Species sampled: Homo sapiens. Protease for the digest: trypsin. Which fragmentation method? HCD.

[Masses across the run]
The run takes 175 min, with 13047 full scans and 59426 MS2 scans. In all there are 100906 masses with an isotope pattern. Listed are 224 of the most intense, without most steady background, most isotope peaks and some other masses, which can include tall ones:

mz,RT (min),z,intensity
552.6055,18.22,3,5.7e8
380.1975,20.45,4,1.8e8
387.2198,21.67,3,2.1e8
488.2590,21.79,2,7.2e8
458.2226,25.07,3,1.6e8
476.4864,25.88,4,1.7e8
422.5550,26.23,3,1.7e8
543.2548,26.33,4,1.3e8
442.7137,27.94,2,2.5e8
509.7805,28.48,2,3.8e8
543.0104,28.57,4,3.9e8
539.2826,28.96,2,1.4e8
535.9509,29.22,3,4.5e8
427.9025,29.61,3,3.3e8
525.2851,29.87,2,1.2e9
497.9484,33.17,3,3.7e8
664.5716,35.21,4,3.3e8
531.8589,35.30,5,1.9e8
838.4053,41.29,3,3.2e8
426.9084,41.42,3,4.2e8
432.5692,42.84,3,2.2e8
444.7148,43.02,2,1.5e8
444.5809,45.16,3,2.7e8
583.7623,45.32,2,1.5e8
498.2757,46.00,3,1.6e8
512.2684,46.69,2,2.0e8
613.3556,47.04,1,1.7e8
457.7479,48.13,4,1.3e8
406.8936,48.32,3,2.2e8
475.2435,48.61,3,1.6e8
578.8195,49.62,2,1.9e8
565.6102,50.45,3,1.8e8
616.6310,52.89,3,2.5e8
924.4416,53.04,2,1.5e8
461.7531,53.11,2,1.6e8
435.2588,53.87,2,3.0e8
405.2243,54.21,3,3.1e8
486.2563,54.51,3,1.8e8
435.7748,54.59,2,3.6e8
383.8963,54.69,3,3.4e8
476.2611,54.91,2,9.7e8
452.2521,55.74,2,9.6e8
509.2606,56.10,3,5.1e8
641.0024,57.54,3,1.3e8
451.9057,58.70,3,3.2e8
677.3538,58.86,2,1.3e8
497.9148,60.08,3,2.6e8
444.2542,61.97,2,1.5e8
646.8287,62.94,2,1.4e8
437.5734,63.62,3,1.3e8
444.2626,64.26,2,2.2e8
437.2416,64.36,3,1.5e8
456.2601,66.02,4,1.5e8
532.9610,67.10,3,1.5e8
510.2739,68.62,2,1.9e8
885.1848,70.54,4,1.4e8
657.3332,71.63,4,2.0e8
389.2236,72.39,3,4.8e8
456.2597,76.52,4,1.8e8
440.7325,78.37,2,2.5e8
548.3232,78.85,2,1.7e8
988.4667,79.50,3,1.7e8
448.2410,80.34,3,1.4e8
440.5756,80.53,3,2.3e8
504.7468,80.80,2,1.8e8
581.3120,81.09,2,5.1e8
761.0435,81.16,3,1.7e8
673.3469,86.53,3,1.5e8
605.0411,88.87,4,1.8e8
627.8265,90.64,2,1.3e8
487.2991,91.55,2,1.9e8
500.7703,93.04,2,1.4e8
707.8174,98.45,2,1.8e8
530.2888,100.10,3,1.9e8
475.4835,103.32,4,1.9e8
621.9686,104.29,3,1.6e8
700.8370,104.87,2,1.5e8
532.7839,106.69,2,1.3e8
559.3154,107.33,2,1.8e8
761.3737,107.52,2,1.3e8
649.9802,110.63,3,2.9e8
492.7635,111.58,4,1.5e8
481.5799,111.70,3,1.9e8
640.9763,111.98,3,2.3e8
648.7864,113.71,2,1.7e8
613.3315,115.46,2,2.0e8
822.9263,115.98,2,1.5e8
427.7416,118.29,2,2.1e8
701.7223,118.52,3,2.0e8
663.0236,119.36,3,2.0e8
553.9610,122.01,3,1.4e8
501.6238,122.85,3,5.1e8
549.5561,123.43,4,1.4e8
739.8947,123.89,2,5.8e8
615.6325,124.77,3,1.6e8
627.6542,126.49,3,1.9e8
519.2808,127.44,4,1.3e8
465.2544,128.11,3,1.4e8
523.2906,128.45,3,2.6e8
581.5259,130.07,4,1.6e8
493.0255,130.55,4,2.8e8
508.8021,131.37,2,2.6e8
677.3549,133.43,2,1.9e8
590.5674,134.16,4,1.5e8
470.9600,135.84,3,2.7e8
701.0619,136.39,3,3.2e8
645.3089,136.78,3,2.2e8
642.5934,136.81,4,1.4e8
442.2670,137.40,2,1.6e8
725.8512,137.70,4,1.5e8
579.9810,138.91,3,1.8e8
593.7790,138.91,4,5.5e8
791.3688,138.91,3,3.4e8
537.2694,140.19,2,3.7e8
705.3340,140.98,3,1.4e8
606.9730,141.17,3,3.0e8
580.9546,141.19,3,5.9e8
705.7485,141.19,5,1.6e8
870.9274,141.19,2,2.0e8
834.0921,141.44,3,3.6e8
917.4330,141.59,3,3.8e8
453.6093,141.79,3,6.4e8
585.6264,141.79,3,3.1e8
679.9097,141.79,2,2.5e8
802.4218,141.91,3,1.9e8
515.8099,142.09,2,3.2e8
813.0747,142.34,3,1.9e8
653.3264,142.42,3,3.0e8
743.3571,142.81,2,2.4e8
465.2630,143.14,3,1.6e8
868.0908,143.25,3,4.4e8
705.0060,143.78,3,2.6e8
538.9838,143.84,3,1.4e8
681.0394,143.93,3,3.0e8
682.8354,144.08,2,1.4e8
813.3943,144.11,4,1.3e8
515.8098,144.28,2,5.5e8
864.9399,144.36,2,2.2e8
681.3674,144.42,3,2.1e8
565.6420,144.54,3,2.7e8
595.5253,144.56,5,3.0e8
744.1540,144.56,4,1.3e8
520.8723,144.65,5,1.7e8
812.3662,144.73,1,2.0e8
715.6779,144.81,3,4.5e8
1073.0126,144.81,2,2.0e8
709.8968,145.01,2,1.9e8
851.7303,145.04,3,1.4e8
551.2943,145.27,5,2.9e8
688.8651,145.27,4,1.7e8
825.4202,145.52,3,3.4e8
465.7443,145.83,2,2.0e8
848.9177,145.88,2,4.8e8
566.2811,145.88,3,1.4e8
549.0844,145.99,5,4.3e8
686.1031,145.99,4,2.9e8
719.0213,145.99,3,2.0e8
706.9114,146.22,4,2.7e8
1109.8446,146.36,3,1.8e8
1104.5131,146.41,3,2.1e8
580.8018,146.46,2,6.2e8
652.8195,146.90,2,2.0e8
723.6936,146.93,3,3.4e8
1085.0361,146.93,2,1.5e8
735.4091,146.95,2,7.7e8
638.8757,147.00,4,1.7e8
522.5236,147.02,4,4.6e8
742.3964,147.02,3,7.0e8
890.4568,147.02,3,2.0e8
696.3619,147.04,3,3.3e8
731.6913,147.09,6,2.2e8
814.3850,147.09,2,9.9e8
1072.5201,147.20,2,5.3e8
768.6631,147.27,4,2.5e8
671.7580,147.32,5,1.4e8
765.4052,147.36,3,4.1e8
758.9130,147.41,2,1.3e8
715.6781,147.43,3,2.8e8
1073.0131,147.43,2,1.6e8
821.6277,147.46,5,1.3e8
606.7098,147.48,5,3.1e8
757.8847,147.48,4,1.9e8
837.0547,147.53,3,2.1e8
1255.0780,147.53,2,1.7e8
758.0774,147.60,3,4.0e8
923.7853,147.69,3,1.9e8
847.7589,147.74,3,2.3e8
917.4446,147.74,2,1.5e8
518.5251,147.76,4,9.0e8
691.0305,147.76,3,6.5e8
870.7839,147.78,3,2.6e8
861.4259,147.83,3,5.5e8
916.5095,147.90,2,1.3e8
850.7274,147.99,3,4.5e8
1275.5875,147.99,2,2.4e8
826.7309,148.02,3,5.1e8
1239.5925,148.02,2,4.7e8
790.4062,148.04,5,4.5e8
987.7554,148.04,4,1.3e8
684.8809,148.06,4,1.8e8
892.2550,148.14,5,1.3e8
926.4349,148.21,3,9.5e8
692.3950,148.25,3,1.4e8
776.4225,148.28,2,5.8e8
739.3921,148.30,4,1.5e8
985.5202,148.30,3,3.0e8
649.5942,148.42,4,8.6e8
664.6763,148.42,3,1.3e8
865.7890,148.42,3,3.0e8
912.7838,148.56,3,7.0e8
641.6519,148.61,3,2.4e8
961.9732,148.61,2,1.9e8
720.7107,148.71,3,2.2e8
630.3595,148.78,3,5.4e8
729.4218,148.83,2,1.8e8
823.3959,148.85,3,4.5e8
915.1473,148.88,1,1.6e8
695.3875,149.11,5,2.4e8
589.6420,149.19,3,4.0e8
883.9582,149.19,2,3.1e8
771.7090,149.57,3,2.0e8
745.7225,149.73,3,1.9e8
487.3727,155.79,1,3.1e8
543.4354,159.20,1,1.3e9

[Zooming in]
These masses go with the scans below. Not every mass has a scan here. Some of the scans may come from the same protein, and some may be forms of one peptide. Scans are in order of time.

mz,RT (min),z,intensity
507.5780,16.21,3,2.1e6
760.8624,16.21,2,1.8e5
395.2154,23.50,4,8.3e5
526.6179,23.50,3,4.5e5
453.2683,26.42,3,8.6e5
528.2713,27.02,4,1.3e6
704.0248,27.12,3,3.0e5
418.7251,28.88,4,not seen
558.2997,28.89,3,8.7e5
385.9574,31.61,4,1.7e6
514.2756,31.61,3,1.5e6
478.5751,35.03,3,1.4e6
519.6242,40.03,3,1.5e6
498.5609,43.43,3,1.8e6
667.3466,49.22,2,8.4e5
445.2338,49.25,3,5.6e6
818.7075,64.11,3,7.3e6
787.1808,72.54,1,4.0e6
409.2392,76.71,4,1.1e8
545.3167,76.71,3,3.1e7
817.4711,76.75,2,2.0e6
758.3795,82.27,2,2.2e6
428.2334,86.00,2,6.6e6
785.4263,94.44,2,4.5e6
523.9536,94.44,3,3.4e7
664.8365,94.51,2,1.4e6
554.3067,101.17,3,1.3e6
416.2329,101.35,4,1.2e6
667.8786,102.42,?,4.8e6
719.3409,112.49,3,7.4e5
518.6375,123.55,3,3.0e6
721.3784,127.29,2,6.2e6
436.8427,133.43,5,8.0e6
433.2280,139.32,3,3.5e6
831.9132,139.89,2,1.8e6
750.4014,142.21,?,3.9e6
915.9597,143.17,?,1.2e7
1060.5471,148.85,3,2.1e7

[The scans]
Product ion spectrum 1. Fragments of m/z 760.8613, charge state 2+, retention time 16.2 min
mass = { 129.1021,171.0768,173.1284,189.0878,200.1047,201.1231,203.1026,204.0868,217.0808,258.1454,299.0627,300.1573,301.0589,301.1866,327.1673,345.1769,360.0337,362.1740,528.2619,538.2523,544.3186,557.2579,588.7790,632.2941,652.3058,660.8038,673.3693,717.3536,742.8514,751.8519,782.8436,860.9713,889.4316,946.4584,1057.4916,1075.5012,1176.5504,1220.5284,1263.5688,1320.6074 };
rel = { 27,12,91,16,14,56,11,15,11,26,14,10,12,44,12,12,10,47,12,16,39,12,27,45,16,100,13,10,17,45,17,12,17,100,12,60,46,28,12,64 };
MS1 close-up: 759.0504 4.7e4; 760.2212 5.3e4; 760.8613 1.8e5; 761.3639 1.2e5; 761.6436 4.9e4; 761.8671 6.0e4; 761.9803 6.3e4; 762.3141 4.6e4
Fragment assignments: 660.8038 y13 2+; 946.4584 y9; 173.1284 a2; 1320.6074 y13; 1075.5012 y10; 201.1231 b2; 1176.5504 y11; 632.2941 b7; 751.8519 precursor-H2O 2+; 301.1866 y3; 544.3186 y5; 1220.5284 b12; 129.1021 y1-H2O; 588.7790 y11 2+; 258.1454 b3; 889.4316 y8; 538.2523 y10 2+; 189.0878 ST internal; 673.3693 y6; 557.2579 b6-H2O; 1263.5688 y12; 1057.4916 y10-H2O; 327.1673 b4-H2O; 171.0768 ST-H2O internal; 345.1769 b4; 217.0808 ES internal; 717.3536 y14 2+
Best candidate: SLGSTEGESESRPGK, probability 99%
Source protein: Isoform 3 of Regulator of G-protein signaling 14 (RGS14, O43566-5) (or a close relative)

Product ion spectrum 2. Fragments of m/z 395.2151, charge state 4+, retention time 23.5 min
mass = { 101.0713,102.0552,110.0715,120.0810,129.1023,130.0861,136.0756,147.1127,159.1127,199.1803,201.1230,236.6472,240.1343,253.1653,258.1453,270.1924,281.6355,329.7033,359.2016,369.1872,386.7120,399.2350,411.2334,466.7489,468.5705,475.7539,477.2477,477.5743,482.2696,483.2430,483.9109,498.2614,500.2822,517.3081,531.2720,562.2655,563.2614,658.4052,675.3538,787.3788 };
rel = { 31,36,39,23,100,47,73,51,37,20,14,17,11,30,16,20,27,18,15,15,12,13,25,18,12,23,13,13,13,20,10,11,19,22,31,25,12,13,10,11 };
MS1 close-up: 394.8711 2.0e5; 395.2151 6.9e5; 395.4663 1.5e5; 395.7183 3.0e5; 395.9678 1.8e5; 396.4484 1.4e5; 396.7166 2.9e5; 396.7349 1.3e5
Fragment assignments: 129.1023 y1-H2O; 136.0756 immonium Y; 147.1127 y1; 130.0861 y1-NH3; 102.0552 immonium E; 531.2720 y8-NH3 2+; 101.0713 immonium Q; 253.1653 b2-NH3; 411.2334 y6 2+; 475.7539 y7 2+; 270.1924 b2; 500.2822 b4; 466.7489 y7-H2O 2+; 329.7033 y5 2+; 258.1453 y2-NH3; 658.4052 y5; 482.2696 b4-H2O; 399.2350 b3
Best candidate: LRETQEYNRIQK, probability 99%
Source protein: Centrosome-associated protein CEP250 (CEP250, Q9BV73)

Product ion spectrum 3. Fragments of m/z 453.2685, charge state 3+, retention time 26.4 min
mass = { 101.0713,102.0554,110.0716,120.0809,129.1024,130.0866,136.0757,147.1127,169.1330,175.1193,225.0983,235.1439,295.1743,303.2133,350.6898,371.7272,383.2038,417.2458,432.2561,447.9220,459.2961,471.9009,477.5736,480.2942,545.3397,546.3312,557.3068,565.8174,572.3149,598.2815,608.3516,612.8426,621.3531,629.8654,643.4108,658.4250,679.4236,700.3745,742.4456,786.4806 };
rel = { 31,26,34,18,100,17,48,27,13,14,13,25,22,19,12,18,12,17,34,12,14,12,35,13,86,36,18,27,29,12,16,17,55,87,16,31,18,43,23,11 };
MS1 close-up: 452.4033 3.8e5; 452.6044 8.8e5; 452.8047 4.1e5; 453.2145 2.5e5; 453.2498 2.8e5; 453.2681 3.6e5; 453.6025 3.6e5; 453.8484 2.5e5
Fragment assignments: 129.1024 y1-H2O; 629.8654 y10 2+; 545.3397 y4; 621.3531 y10-NH3 2+; 700.3745 b6; 432.2561 y3; 658.4250 y5; 101.0713 immonium Q; 572.3149 b5; 147.1127 y1; 102.0554 immonium E; 303.2133 y2; 130.0866 y1-NH3; 350.6898 b6 2+; 786.4806 y6
Best candidate: VSRTQQLLERK, probability 99%
Source protein: Large ribosomal subunit protein mL38 (MRPL38, Q96DV4)

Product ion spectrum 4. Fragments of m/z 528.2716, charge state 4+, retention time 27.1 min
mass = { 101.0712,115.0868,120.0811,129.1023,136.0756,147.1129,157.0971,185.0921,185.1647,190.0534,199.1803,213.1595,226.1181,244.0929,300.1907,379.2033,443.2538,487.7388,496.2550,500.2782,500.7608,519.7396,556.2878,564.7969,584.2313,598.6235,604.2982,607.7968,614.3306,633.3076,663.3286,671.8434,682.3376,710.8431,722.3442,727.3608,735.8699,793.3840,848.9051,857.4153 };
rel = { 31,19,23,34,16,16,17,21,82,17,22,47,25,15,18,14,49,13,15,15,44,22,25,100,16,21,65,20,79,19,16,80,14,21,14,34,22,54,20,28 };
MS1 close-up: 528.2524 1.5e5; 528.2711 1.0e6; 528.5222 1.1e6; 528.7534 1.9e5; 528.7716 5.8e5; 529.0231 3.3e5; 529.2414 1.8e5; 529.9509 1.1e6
Fragment assignments: 564.7969 y10 2+; 185.1647 a2; 671.8434 y12 2+; 614.3306 y11 2+; 604.2982 y16 3+; 793.3840 y14 2+; 443.2538 y8 2+; 213.1595 b2; 129.1023 y1-H2O; 727.3608 y13-NH3 2+; 101.0712 immonium Q; 857.4153 y15 2+; 226.1181 PQ internal; 556.2878 y10-NH3 2+; 735.8699 y13 2+; 185.0921 SP internal; 848.9051 y15-NH3 2+; 633.3076 y17 3+; 300.1907 b3; 157.0971 SP-CO internal; 147.1129 y1; 584.2313 PQDQD internal; 663.3286 y12-NH3 2+; 244.0929 QD internal
Best candidate: VLSPQDQDVQDNPRGRSAK, probability 99%
Source protein: 12S rRNA N(4)-cytidine methyltransferase METTL15 (METTL15, A6NJ78)

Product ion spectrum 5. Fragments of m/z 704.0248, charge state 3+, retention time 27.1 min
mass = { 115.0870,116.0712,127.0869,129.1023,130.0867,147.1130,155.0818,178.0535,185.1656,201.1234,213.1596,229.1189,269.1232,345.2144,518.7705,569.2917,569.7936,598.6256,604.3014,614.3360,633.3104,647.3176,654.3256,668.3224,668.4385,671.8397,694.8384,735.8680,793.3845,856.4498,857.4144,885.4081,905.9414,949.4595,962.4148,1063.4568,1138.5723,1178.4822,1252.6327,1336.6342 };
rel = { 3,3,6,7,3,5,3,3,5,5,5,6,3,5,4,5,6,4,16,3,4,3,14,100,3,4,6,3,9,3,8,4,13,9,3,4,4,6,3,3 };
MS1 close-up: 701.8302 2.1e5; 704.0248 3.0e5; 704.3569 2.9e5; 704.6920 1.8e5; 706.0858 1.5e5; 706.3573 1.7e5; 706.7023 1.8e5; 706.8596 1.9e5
Same neutral mass as scan 4, at another charge and at about the same time. Recurring here: scan 4's b2, y1, y11 2+, y12 2+, y13 2+, y14 2+, y15 2+ and y17 3+.
Fragment assignments: 905.9414 y16 2+; 793.3845 y14 2+; 949.4595 y17 2+; 857.4144 y15 2+; 129.1023 y1-H2O; 185.1656 a2; 147.1130 y1; 213.1596 b2; 201.1234 y2-NH3; 633.3104 y17 3+; 671.8397 y12 2+; 614.3360 y11 2+; 735.8680 y13 2+; 130.0867 y1-NH3
Best candidate: VLSPQDQDVQDNPRGRSAK, probability 90%
Source protein: 12S rRNA N(4)-cytidine methyltransferase METTL15 (METTL15, A6NJ78)

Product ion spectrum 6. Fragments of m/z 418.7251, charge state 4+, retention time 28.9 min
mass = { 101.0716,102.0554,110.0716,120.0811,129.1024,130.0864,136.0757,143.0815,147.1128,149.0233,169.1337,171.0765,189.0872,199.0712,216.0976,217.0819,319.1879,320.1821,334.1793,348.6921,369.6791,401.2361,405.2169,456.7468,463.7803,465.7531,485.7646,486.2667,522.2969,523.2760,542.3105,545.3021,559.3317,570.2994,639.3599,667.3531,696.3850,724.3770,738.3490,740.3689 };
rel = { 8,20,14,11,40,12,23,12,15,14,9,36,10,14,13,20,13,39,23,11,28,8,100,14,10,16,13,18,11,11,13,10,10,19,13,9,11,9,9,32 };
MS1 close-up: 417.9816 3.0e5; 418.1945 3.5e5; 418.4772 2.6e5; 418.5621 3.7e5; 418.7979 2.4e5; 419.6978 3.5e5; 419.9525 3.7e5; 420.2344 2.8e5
Fragment assignments: 129.1024 y1-H2O; 102.0554 immonium E; 486.2667 y11 3+; 465.7531 y7 2+; 147.1128 y1; 456.7468 y7-H2O 2+; 199.0712 b2-NH3; 216.0976 b2; 130.0864 y1-NH3; 522.2969 y8 2+; 559.3317 y4; 724.3770 b6-H2O; 101.0716 immonium Q; 401.2361 y6 2+
Best candidate: SQREQIEELQRQK, probability 99%
Source protein: Centrosome-associated protein CEP250 (CEP250, Q9BV73)

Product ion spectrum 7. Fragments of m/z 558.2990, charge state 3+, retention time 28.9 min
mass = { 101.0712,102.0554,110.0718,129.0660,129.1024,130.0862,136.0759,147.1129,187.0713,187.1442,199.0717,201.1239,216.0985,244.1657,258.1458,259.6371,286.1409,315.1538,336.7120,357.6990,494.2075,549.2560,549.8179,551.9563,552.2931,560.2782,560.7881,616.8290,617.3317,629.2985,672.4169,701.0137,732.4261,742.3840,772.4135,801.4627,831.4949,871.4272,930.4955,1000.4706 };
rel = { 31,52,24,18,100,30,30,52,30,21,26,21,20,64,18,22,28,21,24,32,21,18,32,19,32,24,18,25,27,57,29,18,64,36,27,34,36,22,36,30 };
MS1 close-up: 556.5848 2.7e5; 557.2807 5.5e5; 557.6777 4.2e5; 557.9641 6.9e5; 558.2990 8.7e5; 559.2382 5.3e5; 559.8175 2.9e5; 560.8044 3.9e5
Fragment assignments: 129.1024 y1-H2O; 629.2985 b5; 102.0554 immonium E; 147.1129 y1; 930.4955 y7; 742.3840 b6; 801.4627 y6; 552.2931 precursor-NH3 3+; 101.0712 immonium Q; 1000.4706 b8; 130.0862 y1-NH3; 672.4169 y5; 199.0717 b2-NH3; 336.7120 y5 2+; 871.4272 b7; 315.1538 b5 2+; 216.0985 b2; 551.9563 precursor-H2O 3+; 258.1458 y2-NH3
Best candidate: SQREQIEELQRQK at M+1, probability 99%
Source protein: Centrosome-associated protein CEP250 (CEP250, Q9BV73)

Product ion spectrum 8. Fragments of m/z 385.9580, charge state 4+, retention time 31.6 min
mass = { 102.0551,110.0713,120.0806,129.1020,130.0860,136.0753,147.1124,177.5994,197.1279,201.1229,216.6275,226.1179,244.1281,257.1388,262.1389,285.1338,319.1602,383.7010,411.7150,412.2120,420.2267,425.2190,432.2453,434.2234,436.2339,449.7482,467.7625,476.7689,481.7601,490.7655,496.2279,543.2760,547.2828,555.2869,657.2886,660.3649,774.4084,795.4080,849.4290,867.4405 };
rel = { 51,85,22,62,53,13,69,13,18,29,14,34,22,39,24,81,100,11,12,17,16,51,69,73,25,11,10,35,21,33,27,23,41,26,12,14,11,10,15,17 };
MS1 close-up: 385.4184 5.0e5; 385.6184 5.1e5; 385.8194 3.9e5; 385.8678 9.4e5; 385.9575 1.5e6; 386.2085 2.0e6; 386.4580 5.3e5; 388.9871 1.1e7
Fragment assignments: 319.1602 y3; 110.0713 immonium H; 434.2234 b9 2+; 432.2453 y4; 147.1124 y1; 129.1020 y1-H2O; 130.0860 y1-NH3; 102.0551 immonium E; 425.2190 b9-H2O 2+; 226.1179 b3-H2O; 490.7655 b10 2+; 555.2869 b11 2+; 262.1389 y2; 543.2760 y5-H2O; 244.1281 b3; 481.7601 b10-H2O 2+; 867.4405 b9; 849.4290 b9-H2O; 216.6275 y4 2+; 383.7010 b8 2+
Best candidate: GSVAHRTGTLELGDK, probability 99%
Source protein: Glutamate receptor-interacting protein 1 (GRIP1, Q9Y3R0)
Probable second peptide in the scan: HFPNIDREK (3+, m/z 385.87): 285.1338 b2; 496.2279 b4; 547.2828 y4; 660.3649 y5; 774.4084 y6

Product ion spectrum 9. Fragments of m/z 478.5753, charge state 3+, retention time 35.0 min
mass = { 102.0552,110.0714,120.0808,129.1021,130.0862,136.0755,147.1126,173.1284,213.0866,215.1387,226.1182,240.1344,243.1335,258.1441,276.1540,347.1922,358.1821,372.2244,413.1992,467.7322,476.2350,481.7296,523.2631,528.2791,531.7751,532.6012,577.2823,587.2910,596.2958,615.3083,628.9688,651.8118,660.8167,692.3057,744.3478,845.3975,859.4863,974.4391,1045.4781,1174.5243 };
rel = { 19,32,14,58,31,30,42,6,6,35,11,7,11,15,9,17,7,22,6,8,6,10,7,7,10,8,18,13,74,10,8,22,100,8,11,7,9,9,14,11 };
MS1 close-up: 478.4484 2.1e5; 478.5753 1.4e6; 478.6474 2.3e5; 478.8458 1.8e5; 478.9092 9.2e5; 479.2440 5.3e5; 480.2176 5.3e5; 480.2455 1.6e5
Fragment assignments: 660.8167 y11 2+; 596.2958 y10 2+; 129.1021 y1-H2O; 147.1126 y1; 215.1387 a2; 130.0862 y1-NH3; 651.8118 y11-H2O 2+; 102.0552 immonium E; 577.2823 y5; 347.1922 y3; 258.1441 y2-H2O; 587.2910 y10-H2O 2+; 243.1335 b2; 531.7751 y9 2+; 276.1540 y2; 692.3057 y6; 523.2631 y9-NH3 2+; 528.2791 b4; 476.2350 y4
Best candidate: LEERLTDTEAEK, probability 99%
Source protein: Centrosome-associated protein CEP250 (CEP250, Q9BV73)

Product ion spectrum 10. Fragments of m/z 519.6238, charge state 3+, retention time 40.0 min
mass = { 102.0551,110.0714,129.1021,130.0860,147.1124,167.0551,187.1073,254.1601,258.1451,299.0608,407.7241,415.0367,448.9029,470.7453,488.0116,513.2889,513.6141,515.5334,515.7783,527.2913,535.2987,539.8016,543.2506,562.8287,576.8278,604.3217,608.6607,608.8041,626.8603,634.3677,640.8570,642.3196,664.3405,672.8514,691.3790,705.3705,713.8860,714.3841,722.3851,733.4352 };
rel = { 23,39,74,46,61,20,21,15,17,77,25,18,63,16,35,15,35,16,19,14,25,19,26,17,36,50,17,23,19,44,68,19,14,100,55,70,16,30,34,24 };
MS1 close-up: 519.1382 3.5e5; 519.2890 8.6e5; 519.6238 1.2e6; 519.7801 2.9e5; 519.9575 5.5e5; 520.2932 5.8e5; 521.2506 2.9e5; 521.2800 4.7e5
Fragment assignments: 129.1021 y1-H2O; 705.3705 b12 2+; 640.8570 b11 2+; 147.1124 y1; 691.3790 y12-H2O 2+; 130.0860 y1-NH3; 576.8278 b10 2+; 513.6141 precursor-NH3 3+; 543.2506 b4; 102.0551 immonium E; 642.3196 b5; 562.8287 y10-H2O 2+; 258.1451 y2-H2O; 513.2889 precursor-H2O 3+; 527.2913 b9 2+
Best candidate: RQEEVLARAVQEK at M+1, probability 99%
Source protein: Centrosome-associated protein CEP250 (CEP250, Q9BV73)

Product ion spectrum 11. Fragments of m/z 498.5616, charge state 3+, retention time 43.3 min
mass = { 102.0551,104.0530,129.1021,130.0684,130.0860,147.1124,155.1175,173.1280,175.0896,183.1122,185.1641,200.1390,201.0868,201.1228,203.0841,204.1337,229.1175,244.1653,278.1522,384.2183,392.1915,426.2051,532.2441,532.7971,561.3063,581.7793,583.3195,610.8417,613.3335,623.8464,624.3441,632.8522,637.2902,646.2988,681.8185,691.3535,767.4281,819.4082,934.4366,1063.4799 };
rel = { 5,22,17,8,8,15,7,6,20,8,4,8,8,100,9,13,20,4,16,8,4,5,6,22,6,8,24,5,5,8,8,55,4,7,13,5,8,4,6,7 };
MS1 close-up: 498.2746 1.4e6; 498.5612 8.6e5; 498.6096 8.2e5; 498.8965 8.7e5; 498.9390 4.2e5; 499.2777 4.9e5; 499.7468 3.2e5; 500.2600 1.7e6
Fragment assignments: 104.0530 immonium M; 175.0896 a2; 129.1021 y1-H2O; 278.1522 y2; 147.1124 y1; 681.8185 y12 2+; 203.0841 b2; 130.0860 y1-NH3; 581.7793 y10 2+; 1063.4799 y9; 646.2988 y11 2+; 934.4366 y8; 532.2441 y9 2+; 691.3535 y6; 102.0551 immonium E; 637.2902 y11-H2O 2+; 819.4082 y7
Best candidate: MAEVEDQAARDMK, probability 99%
Source protein: ATP-dependent RNA helicase DDX42 (DDX42, Q86XP3)

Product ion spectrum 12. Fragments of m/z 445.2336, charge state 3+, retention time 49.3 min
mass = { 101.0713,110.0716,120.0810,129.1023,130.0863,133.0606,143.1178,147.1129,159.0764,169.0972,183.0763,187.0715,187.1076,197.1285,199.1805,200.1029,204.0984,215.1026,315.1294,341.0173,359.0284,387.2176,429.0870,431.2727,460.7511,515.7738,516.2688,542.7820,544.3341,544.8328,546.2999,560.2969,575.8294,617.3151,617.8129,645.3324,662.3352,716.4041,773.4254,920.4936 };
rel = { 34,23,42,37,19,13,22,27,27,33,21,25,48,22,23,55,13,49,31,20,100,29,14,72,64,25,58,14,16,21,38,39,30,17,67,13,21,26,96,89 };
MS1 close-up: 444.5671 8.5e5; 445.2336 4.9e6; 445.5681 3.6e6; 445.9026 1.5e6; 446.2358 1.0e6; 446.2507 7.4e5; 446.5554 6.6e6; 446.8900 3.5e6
Fragment assignments: 773.4254 y7; 920.4936 y8; 431.2727 y3; 617.8129 y11 2+; 460.7511 y8 2+; 516.2688 y9-NH3 2+; 200.1029 AQ internal; 215.1026 b2; 187.1076 a2; 120.0810 immonium F; 560.2969 y10 2+; 546.2999 y4; 129.1023 y1-H2O; 101.0713 immonium Q; 315.1294 DAQ internal; 387.2176 y7 2+; 159.0764 DA-CO internal; 147.1129 y1; 716.4041 y6; 187.0715 DA internal; 515.7738 y9-H2O 2+; 130.0863 y1-NH3
Best candidate: VDAQFGGIDQRK, probability 99%
Source protein: Tyrosine--tRNA ligase, cytoplasmic (YARS1, P54577)

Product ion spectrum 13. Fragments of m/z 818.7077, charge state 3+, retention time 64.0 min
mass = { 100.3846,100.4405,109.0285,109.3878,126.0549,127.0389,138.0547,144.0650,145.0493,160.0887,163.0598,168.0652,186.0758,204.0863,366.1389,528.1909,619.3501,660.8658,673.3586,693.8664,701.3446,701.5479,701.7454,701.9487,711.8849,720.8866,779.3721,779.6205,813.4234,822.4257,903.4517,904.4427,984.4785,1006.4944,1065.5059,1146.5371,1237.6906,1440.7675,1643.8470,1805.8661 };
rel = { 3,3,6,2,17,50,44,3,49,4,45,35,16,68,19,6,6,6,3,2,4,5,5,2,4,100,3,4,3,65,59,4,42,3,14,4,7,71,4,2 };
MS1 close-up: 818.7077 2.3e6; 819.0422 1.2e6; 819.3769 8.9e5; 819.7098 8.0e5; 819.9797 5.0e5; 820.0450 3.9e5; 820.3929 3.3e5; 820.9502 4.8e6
Fragment assignments: none made
Best candidate: not identified

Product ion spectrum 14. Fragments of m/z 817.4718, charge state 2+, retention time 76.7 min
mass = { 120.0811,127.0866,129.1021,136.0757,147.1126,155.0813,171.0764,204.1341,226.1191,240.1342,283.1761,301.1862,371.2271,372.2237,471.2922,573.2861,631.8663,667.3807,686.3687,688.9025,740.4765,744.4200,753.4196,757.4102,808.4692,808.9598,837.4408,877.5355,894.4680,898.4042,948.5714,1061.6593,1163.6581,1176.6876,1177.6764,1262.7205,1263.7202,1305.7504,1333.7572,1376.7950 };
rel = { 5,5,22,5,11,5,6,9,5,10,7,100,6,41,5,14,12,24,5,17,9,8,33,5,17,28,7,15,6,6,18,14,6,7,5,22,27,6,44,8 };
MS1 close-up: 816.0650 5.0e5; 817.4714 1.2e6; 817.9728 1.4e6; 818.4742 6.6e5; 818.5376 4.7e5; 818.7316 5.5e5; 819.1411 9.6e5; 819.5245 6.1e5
Fragment assignments: 301.1862 y3; 1333.7572 b12; 372.2237 y4; 753.4196 y14 2+; 808.9598 precursor-NH3 2+; 1263.7202 y12; 667.3807 b12 2+; 129.1021 y1-H2O; 1262.7205 b11; 948.5714 y9; 808.4692 precursor-H2O 2+; 688.9025 y13 2+; 877.5355 y8; 573.2861 b5; 1061.6593 y10; 631.8663 b11 2+; 147.1126 y1; 240.1342 b2-H2O; 204.1341 y2; 740.4765 y7; 744.4200 b14 2+; 1376.7950 y13; 1176.6876 y11; 283.1761 y3-H2O; 1163.6581 b10; 894.4680 b8; 371.2271 b3; 757.4102 b7; 686.3687 b6; 471.2922 y5; 155.0813 PG internal; 127.0866 PG-CO internal; 226.1191 APG internal
Best candidate: KELSDIAHRIVAPGK, probability 99%
Source protein: Fructose-bisphosphate aldolase A (ALDOA, P04075)

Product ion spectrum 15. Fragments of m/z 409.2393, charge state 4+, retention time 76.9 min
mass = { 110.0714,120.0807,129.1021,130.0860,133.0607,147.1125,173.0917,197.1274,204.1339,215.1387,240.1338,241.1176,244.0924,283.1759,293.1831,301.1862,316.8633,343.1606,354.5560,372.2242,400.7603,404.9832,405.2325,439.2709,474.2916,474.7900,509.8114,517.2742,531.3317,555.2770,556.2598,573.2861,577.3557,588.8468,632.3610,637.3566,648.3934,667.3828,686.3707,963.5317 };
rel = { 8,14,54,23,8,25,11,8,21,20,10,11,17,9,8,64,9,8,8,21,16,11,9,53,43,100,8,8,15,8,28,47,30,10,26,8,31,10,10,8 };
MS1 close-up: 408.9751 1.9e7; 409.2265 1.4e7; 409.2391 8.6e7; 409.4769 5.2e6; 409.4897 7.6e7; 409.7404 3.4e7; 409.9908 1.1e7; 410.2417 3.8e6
Same neutral mass as scan 14, in a different charge state and at about the same time. Recurring here: that scan's b5, b6, b12 2+, y1, y2, y3 and y4.
Fragment assignments: 474.7900 y9 2+; 301.1862 y3; 129.1021 y1-H2O; 439.2709 y8 2+; 573.2861 b5; 556.2598 b5-NH3; 632.3610 y12 2+; 147.1125 y1; 130.0860 y1-NH3; 372.2242 y4; 204.1339 y2; 531.3317 y10 2+; 241.1176 b2-NH3; 404.9832 precursor-NH3 4+; 588.8468 y11 2+; 686.3707 b6; 667.3828 b12 2+; 240.1338 b2-H2O; 405.2325 precursor-NH3 4+ M+1; 316.8633 y9 3+; 283.1759 y3-H2O; 293.1831 y8 3+; 110.0714 immonium H; 555.2770 b5-H2O; 517.2742 b9-NH3 2+; 354.5560 y10 3+
Best candidate: KELSDIAHRIVAPGK, probability 99%
Source protein: Fructose-bisphosphate aldolase A (ALDOA, P04075)

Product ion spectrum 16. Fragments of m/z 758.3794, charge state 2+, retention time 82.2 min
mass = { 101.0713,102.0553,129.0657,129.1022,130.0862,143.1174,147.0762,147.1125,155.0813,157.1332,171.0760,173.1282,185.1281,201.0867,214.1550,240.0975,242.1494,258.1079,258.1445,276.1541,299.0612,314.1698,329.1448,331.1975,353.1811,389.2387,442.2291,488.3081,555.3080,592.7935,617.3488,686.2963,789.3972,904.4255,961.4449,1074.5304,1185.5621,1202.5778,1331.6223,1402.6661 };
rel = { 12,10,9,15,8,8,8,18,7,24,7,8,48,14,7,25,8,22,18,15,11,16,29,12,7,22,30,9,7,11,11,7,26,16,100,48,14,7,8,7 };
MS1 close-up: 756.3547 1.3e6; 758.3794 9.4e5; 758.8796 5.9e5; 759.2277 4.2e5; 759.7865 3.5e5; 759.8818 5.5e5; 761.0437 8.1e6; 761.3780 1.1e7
Fragment assignments: 961.4449 y9; 1074.5304 y10; 185.1281 b2; 442.2291 b4; 329.1448 AEQ internal; 789.3972 y7; 240.0975 EQ-H2O internal; 157.1332 a2; 389.2387 y3; 258.1079 EQ internal; 147.1125 y1; 258.1445 y2-H2O; 904.4255 y8; 314.1698 b3; 129.1022 y1-H2O; 276.1541 y2; 201.0867 AE internal; 1185.5621 y11-NH3; 101.0713 immonium Q; 592.7935 y11-H2O 2+; 617.3488 y5; 102.0553 immonium E; 488.3081 y4; 1331.6223 y12; 130.0862 y1-NH3; 242.1494 QL internal; 1402.6661 y13; 555.3080 b5; 1202.5778 y11; 214.1550 QL-CO internal
Best candidate: IAEQLGDGDEVIEK, probability 99%
Source protein: Phosphomannomutase 1 (PMM1, Q92871)

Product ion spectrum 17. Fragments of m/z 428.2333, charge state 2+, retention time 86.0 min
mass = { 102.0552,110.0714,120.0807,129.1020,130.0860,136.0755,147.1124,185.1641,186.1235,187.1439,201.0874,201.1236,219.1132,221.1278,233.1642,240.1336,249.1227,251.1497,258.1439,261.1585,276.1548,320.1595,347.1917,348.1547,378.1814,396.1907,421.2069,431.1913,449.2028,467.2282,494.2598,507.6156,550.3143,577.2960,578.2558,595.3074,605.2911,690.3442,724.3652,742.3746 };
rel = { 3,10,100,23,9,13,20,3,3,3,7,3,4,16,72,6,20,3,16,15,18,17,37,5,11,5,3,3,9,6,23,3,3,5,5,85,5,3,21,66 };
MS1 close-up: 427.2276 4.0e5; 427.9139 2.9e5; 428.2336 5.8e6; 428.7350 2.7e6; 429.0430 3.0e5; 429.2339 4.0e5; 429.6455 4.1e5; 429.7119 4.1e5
Fragment assignments: 120.0807 immonium F; 595.3074 y5; 233.1642 a2; 742.3746 y6; 347.1917 y3; 494.2598 y4; 129.1020 y1-H2O; 724.3652 y6-H2O; 249.1227 FT internal; 147.1124 y1; 276.1548 y2; 320.1595 TFA internal; 258.1439 y2-H2O; 221.1278 FT-CO internal; 261.1585 b2; 378.1814 FTF-H2O internal; 130.0860 y1-NH3; 449.2028 TFAE internal; 201.0874 AE internal; 467.2282 FTFA internal; 577.2960 y5-H2O; 348.1547 FAE internal; 396.1907 FTF internal; 219.1132 FA internal; 102.0552 immonium E
Best candidate: IFTFAEK, probability 99%
Source protein: Tyrosine--tRNA ligase, cytoplasmic (YARS1, P54577)

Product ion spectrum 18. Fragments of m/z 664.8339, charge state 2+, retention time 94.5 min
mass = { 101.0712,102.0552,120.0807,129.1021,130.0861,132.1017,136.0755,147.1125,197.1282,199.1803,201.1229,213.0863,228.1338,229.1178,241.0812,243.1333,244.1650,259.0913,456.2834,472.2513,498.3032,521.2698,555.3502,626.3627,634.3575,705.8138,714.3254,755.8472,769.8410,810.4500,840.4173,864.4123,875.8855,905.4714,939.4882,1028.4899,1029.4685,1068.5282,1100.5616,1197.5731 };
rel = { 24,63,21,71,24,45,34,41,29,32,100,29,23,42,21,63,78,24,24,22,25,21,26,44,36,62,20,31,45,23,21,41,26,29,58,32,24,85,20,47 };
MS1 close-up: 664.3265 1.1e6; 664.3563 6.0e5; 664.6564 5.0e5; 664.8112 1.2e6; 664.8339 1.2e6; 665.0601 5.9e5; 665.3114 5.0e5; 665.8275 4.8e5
Fragment assignments: 201.1229 a2; 1068.5282 b9; 102.0552 immonium E; 243.1333 y2-H2O; 939.4882 b8; 1197.5731 b10; 132.1017 y1; 626.3627 b5; 229.1178 b2; 498.3032 b4; 101.0712 immonium Q; 810.4500 b7; 1100.5616 y9
Best candidate: DIIRQPSEEEI, probability 99%
Source protein: Astrocytic phosphoprotein PEA-15 (PEA15, Q15121)

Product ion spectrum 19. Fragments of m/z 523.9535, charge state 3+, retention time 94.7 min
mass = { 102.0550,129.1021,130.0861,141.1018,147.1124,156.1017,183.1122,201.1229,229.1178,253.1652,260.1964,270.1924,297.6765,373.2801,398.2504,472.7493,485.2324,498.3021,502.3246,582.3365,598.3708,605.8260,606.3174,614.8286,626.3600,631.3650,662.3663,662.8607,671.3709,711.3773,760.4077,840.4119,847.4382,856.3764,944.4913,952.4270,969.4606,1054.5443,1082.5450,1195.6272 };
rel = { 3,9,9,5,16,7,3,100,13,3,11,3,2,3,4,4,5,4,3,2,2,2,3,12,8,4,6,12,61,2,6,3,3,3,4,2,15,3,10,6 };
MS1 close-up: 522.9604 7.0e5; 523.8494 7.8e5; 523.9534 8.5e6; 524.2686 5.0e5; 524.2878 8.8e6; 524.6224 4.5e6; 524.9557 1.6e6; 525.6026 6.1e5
Relative to scan 18, this peptide measures about 241.19 Da heavier. The peaks in common include scan 18's b2, b4 and b5. Shifted by that mass: that scan's y1 to 373.2801 (y3 here).
Fragment assignments: 201.1229 a2; 671.3709 y11 2+; 147.1124 y1; 229.1178 b2; 614.8286 y10 2+; 662.8607 y11-NH3 2+; 260.1964 y2; 129.1021 y1-H2O; 130.0861 y1-NH3; 626.3600 b5; 760.4077 y6; 662.3663 y11-H2O 2+; 398.2504 IRQ internal; 631.3650 y5; 944.4913 y8; 498.3021 b4; 472.7493 y8 2+; 847.4382 y7; 373.2801 y3; 102.0550 immonium E; 270.1924 IR internal; 1054.5443 y9-H2O; 502.3246 y4; 606.3174 y10-NH3 2+; 605.8260 y10-H2O 2+
Best candidate: DIIRQPSEEEIIK, probability 99%
Source protein: Astrocytic phosphoprotein PEA-15 (PEA15, Q15121)

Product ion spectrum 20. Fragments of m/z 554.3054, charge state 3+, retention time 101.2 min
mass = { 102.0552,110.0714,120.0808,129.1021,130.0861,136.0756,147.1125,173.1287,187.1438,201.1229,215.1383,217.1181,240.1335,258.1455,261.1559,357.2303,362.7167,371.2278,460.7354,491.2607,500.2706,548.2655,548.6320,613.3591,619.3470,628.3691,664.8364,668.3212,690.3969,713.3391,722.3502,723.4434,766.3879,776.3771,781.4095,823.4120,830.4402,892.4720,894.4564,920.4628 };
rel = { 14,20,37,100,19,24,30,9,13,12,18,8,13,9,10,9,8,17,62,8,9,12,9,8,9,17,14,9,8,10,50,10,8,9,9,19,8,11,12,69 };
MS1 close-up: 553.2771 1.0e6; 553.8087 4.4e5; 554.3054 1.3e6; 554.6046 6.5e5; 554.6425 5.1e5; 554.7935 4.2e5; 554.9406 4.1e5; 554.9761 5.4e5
Fragment assignments: 129.1021 y1-H2O; 920.4628 y8; 460.7354 y8 2+; 120.0808 immonium F; 147.1125 y1; 130.0861 y1-NH3; 823.4120 y7; 371.2278 b3; 628.3691 b5; 102.0552 immonium E; 240.1335 b2-H2O; 201.1229 y2-NH3; 723.4434 b6-H2O; 258.1455 b2; 500.2706 b4; 548.6320 precursor-NH3 3+; 491.2607 y4; 766.3879 y6; 362.7167 b6-NH3 2+
Best candidate: KELEKIPGFQC[+57.0215]LAK, probability 99%
Source protein: Serine hydrolase RBBP9 (RBBP9, O75884)

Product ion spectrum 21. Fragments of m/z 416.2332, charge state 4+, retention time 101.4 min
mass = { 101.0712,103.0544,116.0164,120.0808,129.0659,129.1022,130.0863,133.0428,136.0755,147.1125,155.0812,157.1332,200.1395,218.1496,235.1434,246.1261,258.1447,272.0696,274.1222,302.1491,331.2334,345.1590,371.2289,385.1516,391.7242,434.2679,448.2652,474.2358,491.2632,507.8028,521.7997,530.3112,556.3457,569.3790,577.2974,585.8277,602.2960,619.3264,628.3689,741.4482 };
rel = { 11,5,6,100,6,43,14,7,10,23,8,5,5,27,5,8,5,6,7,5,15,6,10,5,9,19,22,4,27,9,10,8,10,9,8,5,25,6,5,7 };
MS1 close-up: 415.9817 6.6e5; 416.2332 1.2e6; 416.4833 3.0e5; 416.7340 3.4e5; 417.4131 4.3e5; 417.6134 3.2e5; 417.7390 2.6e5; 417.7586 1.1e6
Fragment assignments: 120.0808 immonium F; 129.1022 y1-H2O; 218.1496 y2; 491.2632 y4; 602.2960 y5-NH3; 147.1125 y1; 448.2652 b8 2+; 331.2334 y3; 130.0863 y1-NH3; 101.0712 immonium Q; 521.7997 b9 2+; 371.2289 b3; 155.0812 PG internal; 246.1261 C[+57.0215]L-CO internal; 133.0428 immonium C(cam); 741.4482 b6; 274.1222 C[+57.0215]L internal; 619.3264 y5; 345.1590 C[+57.0215]LA internal; 200.1395 y2-H2O; 585.8277 b10 2+; 628.3689 b5; 258.1447 b2; 302.1491 PGF internal; 474.2358 y4-NH3
Best candidate: KELEKIPGFQC[+57.0215]LAK at M+1, probability 99%
Source protein: Serine hydrolase RBBP9 (RBBP9, O75884)

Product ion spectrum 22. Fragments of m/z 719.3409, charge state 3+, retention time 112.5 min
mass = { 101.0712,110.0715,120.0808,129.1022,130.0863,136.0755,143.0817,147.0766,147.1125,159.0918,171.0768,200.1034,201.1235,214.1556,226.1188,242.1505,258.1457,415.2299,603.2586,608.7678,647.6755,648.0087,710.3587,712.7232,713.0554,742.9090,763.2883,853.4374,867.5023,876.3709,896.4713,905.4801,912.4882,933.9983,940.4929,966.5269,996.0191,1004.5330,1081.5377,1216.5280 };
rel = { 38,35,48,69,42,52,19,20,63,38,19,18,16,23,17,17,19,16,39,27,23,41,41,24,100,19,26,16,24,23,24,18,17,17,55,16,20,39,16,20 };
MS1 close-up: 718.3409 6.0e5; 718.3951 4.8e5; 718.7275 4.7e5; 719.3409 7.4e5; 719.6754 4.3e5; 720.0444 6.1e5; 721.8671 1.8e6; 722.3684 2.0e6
Fragment assignments: 129.1022 y1-H2O; 147.1125 y1; 940.4929 b8; 130.0863 y1-NH3; 603.2586 y5; 159.0918 immonium W; 101.0712 immonium Q; 608.7678 y10 2+; 763.2883 y6; 876.3709 y7; 1216.5280 y10; 912.4882 a8
Best candidate: IGLREENQPGWLC[+57.0215]PDEDK, probability 90%
Source protein: Rho guanine nucleotide exchange factor 10-like protein (ARHGEF10L, Q9HCE6)

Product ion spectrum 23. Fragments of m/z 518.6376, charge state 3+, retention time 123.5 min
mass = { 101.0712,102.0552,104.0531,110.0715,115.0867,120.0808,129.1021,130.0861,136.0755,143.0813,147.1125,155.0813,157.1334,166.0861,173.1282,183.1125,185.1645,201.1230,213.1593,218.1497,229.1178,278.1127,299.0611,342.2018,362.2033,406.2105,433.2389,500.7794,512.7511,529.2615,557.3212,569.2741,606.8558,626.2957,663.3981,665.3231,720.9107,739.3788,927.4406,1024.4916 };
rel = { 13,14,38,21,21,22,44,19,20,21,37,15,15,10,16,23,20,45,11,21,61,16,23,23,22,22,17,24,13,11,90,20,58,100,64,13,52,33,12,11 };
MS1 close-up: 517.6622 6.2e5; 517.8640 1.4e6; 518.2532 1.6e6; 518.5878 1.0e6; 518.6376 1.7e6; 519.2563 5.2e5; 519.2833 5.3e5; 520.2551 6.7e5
Fragment assignments: 557.3212 y10 2+; 663.3981 y12 2+; 229.1178 b2; 606.8558 y11 2+; 720.9107 y13 2+; 201.1230 a2; 129.1021 y1-H2O; 147.1125 y1; 500.7794 y9 2+; 342.2018 b3; 362.2033 y3; 185.1645 LV-CO internal; 130.0861 y1-NH3; 433.2389 y4; 101.0712 immonium Q; 213.1593 LV internal
Best candidate: LDLVISRNPLASQK, probability 99%
Source protein: Glutamate receptor-interacting protein 1 (GRIP1, Q9Y3R0)

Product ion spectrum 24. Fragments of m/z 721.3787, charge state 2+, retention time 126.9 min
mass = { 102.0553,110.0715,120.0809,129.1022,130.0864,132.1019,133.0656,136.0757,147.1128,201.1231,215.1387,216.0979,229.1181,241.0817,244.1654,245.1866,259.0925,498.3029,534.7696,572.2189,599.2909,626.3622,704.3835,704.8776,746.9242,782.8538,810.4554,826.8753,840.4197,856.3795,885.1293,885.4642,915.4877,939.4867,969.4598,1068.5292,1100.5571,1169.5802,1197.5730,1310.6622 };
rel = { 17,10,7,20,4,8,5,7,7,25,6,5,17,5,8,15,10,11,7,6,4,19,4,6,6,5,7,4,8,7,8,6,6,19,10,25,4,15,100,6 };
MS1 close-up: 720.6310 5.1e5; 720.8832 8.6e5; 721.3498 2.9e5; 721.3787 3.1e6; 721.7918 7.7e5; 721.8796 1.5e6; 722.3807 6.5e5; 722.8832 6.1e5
Relative to scan 18, the neutral mass is about 113.09 Da heavier. Recurring here: scan 18's b2, b4, b5, b8, b9, b10 and y1.
Fragment assignments: 1197.5730 b10; 201.1231 a2; 1068.5292 b9; 626.3622 b5; 939.4867 b8; 229.1181 b2; 102.0553 immonium E; 1169.5802 a10; 245.1866 y2; 498.3029 b4; 259.0925 EE internal; 132.1019 y1; 534.7696 b9 2+; 572.2189 PSEEE internal; 1310.6622 b11; 241.0817 EE-H2O internal; 599.2909 b10 2+; 1100.5571 y9
Best candidate: DIIRQPSEEEII, probability 99%
Source protein: Astrocytic phosphoprotein PEA-15 (PEA15, Q15121)

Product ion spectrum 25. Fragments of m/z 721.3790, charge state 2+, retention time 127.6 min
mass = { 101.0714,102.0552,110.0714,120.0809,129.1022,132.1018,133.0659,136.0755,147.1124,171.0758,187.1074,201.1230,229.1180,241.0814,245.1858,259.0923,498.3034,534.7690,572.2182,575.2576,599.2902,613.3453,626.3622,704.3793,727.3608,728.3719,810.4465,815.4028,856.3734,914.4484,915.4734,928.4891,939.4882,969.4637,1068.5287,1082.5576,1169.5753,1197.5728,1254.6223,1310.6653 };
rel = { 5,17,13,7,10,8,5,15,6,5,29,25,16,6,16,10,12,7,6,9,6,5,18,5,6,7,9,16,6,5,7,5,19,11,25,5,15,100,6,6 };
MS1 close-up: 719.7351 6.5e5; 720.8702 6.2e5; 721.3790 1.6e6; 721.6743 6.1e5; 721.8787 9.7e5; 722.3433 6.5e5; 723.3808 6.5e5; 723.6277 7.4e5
The same precursor as scan 24. The peaks in common include scan 24's b8, b9, b9 2+, b10, b10 2+, b11, y1 and y2.
Fragment assignments: 1197.5728 b10; 201.1230 a2; 1068.5287 b9; 939.4882 b8; 626.3622 b5; 102.0552 immonium E; 245.1858 y2; 229.1180 b2; 1169.5753 a10; 498.3034 b4; 259.0923 EE internal; 810.4465 b7; 132.1018 y1; 534.7690 b9 2+; 572.2182 PSEEE internal; 599.2902 b10 2+; 1310.6653 b11; 241.0814 EE-H2O internal; 101.0714 immonium Q
Best candidate: DIIRQPSEEEII, probability 99%
Source protein: Astrocytic phosphoprotein PEA-15 (PEA15, Q15121)

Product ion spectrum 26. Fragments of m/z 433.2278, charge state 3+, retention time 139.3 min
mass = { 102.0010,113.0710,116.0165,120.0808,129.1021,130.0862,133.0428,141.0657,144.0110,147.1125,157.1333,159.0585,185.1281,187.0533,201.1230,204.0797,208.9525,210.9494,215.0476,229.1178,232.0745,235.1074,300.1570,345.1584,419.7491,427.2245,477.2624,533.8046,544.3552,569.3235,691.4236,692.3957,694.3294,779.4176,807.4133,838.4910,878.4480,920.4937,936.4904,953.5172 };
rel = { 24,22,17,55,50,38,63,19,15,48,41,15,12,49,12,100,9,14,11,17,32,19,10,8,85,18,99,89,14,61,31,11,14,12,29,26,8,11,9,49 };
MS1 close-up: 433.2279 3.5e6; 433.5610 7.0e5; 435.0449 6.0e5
Fragment assignments: 204.0797 a2; 477.2624 y7 2+; 533.8046 y8 2+; 419.7491 y6 2+; 133.0428 a1; 569.3235 y9 2+; 120.0808 immonium F; 129.1021 y1-H2O; 953.5172 y7; 147.1125 y1; 157.1333 AL-CO internal; 130.0862 y1-NH3; 232.0745 b2; 691.4236 y5; 838.4910 y6; 427.2245 precursor-H2O 3+; 229.1178 LD internal; 544.3552 y4; 185.1281 AL internal; 201.1230 LD-CO internal; 300.1570 ALD internal; 936.4904 y7-NH3; 345.1584 b3
Best candidate: C[+57.0215]ALDFFRQIK, probability 99%
Source protein: NADH dehydrogenase [ubiquinone] 1 alpha subcomplex subunit 8 (NDUFA8, P51970)

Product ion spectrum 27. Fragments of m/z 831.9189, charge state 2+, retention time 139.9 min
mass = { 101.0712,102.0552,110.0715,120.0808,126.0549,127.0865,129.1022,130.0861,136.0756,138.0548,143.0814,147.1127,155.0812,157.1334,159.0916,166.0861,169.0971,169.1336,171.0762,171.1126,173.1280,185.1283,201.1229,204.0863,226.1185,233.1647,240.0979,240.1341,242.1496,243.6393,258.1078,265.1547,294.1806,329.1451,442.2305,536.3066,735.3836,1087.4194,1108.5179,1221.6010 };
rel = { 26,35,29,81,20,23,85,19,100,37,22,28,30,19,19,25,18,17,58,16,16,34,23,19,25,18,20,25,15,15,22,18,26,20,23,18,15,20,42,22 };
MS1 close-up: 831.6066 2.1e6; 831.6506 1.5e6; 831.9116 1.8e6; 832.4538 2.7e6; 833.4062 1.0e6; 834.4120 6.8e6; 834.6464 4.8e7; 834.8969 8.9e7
Relative to scan 16, this peptide measures about 147.08 Da heavier. The peaks in common include that scan's b2 and b4. Shifted by that mass: that scan's y3 to 536.3066 (y4 here), y9 to 1108.5179 (y10 here), y10 to 1221.6010 (y11 here).
Fragment assignments: 120.0808 immonium F; 1108.5179 y10; 102.0552 immonium E; 185.1283 b2; 101.0712 immonium Q; 294.1806 y2; 166.0861 y1; 442.2305 b4; 1221.6010 y11; 329.1451 AEQ internal; 157.1334 a2; 536.3066 y4
Best candidate: IAEQLGDGDEVIEKF, probability 80%; other, probability 20%
Source protein: Phosphomannomutase 1 (PMM1, Q92871), if the peptide is right

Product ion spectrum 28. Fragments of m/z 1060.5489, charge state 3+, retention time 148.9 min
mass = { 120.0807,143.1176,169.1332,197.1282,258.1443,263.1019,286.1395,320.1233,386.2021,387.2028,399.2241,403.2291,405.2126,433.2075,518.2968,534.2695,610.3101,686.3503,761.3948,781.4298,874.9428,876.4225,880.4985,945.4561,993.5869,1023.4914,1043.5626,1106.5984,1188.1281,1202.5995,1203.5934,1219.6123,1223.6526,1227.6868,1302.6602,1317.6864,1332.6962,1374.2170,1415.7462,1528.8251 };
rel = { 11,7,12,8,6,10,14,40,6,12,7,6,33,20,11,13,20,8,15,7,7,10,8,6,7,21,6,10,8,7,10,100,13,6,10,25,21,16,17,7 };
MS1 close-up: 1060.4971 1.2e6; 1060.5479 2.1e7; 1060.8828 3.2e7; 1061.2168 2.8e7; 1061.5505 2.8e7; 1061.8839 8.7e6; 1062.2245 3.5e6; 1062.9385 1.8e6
Fragment assignments: 1219.6123 y10; 320.1233 b3; 405.2126 a4; 1317.6864 y23 2+; 1332.6962 y11; 1023.4914 y8; 610.3101 y10 2+; 433.2075 b4; 1374.2170 y24 2+; 761.3948 y6; 286.1395 DGI internal; 1223.6526 y21 2+; 534.2695 y4; 169.1332 PV-CO internal; 120.0807 immonium F; 1106.5984 y19 2+; 263.1019 b2; 1203.5934 b11-H2O; 876.4225 y7; 1188.1281 y20 2+; 686.3503 PVFDNL internal; 197.1282 PV internal; 399.2241 DGIL internal; 874.9428 b16 2+; 386.2021 y3-NH3; 258.1443 y2-NH3; 403.2291 y3
Best candidate: FDGILGMAYPRISVNNVLPVFDNLMQQK, probability 99%
Source protein: Cathepsin D (CTSD, P07339)

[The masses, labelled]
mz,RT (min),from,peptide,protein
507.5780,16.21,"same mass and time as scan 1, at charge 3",SLGSTEGESESRPGK,RGS14 (or a close relative)
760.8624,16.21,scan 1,SLGSTEGESESRPGK,RGS14 (or a close relative)
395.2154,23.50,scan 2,LRETQEYNRIQK,CEP250
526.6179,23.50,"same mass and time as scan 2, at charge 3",LRETQEYNRIQK,CEP250
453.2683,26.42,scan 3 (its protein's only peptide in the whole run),VSRTQQLLERK,MRPL38 (rests on one peptide)
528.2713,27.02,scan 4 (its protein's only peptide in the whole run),VLSPQDQDVQDNPRGRSAK,METTL15 (rests on one peptide)
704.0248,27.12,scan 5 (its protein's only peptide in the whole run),VLSPQDQDVQDNPRGRSAK,METTL15 (rests on one peptide)
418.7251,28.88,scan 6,SQREQIEELQRQK,CEP250
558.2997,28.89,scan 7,SQREQIEELQRQK at M+1,CEP250
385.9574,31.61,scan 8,GSVAHRTGTLELGDK,GRIP1
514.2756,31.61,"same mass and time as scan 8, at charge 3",GSVAHRTGTLELGDK,GRIP1
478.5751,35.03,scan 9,LEERLTDTEAEK,CEP250
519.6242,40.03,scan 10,RQEEVLARAVQEK at M+1,CEP250
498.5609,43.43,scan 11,MAEVEDQAARDMK,DDX42
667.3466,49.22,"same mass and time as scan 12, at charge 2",VDAQFGGIDQRK,YARS1
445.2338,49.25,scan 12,VDAQFGGIDQRK,YARS1
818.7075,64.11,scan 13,unlabelled,-
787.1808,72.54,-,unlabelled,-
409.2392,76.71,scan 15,KELSDIAHRIVAPGK,ALDOA
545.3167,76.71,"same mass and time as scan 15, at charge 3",KELSDIAHRIVAPGK,ALDOA
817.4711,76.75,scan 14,KELSDIAHRIVAPGK,ALDOA
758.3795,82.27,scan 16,IAEQLGDGDEVIEK,PMM1
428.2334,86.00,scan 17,IFTFAEK,YARS1
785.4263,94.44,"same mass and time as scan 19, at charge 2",DIIRQPSEEEIIK,PEA15
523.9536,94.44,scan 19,DIIRQPSEEEIIK,PEA15
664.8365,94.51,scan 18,DIIRQPSEEEI,PEA15
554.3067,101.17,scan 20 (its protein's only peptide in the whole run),KELEKIPGFQC[+57.0215]LAK,RBBP9 (rests on one peptide)
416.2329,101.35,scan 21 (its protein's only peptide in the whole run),KELEKIPGFQC[+57.0215]LAK at M+1,RBBP9 (rests on one peptide)
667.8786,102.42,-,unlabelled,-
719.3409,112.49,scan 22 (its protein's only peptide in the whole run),IGLREENQPGWLC[+57.0215]PDEDK,ARHGEF10L (rests on one peptide)
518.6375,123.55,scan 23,LDLVISRNPLASQK,GRIP1
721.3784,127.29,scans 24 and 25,DIIRQPSEEEII,PEA15
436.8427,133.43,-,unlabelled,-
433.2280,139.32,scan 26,C[+57.0215]ALDFFRQIK,NDUFA8
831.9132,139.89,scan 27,IAEQLGDGDEVIEKF (uncertain),"PMM1, if the peptide is right"
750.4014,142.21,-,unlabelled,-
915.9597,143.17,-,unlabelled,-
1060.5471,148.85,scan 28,FDGILGMAYPRISVNNVLPVFDNLMQQK,CTSD

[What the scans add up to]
- Scans 2, 6, 7, 9 and 10: 4 peptides of Centrosome-associated protein CEP250 (CEP250, Q9BV73). These scans cover residues 719-731, 1037-1048, 1269-1280 and 1634-1646 of its 2442 residues.
- Scans 8 and 23: 2 peptides of Glutamate receptor-interacting protein 1 (GRIP1, Q9Y3R0). These scans cover residues 608-622 and 1078-1091 of its 1128 residues.
- Scans 12 and 17: 2 peptides of Tyrosine--tRNA ligase, cytoplasmic (YARS1, P54577). These scans cover residues 179-197 of its 528 residues.
- Scans 18, 19, 24 and 25: 3 peptides of Astrocytic phosphoprotein PEA-15 (PEA15, Q15121). These scans cover residues 110-122 of its 130 residues.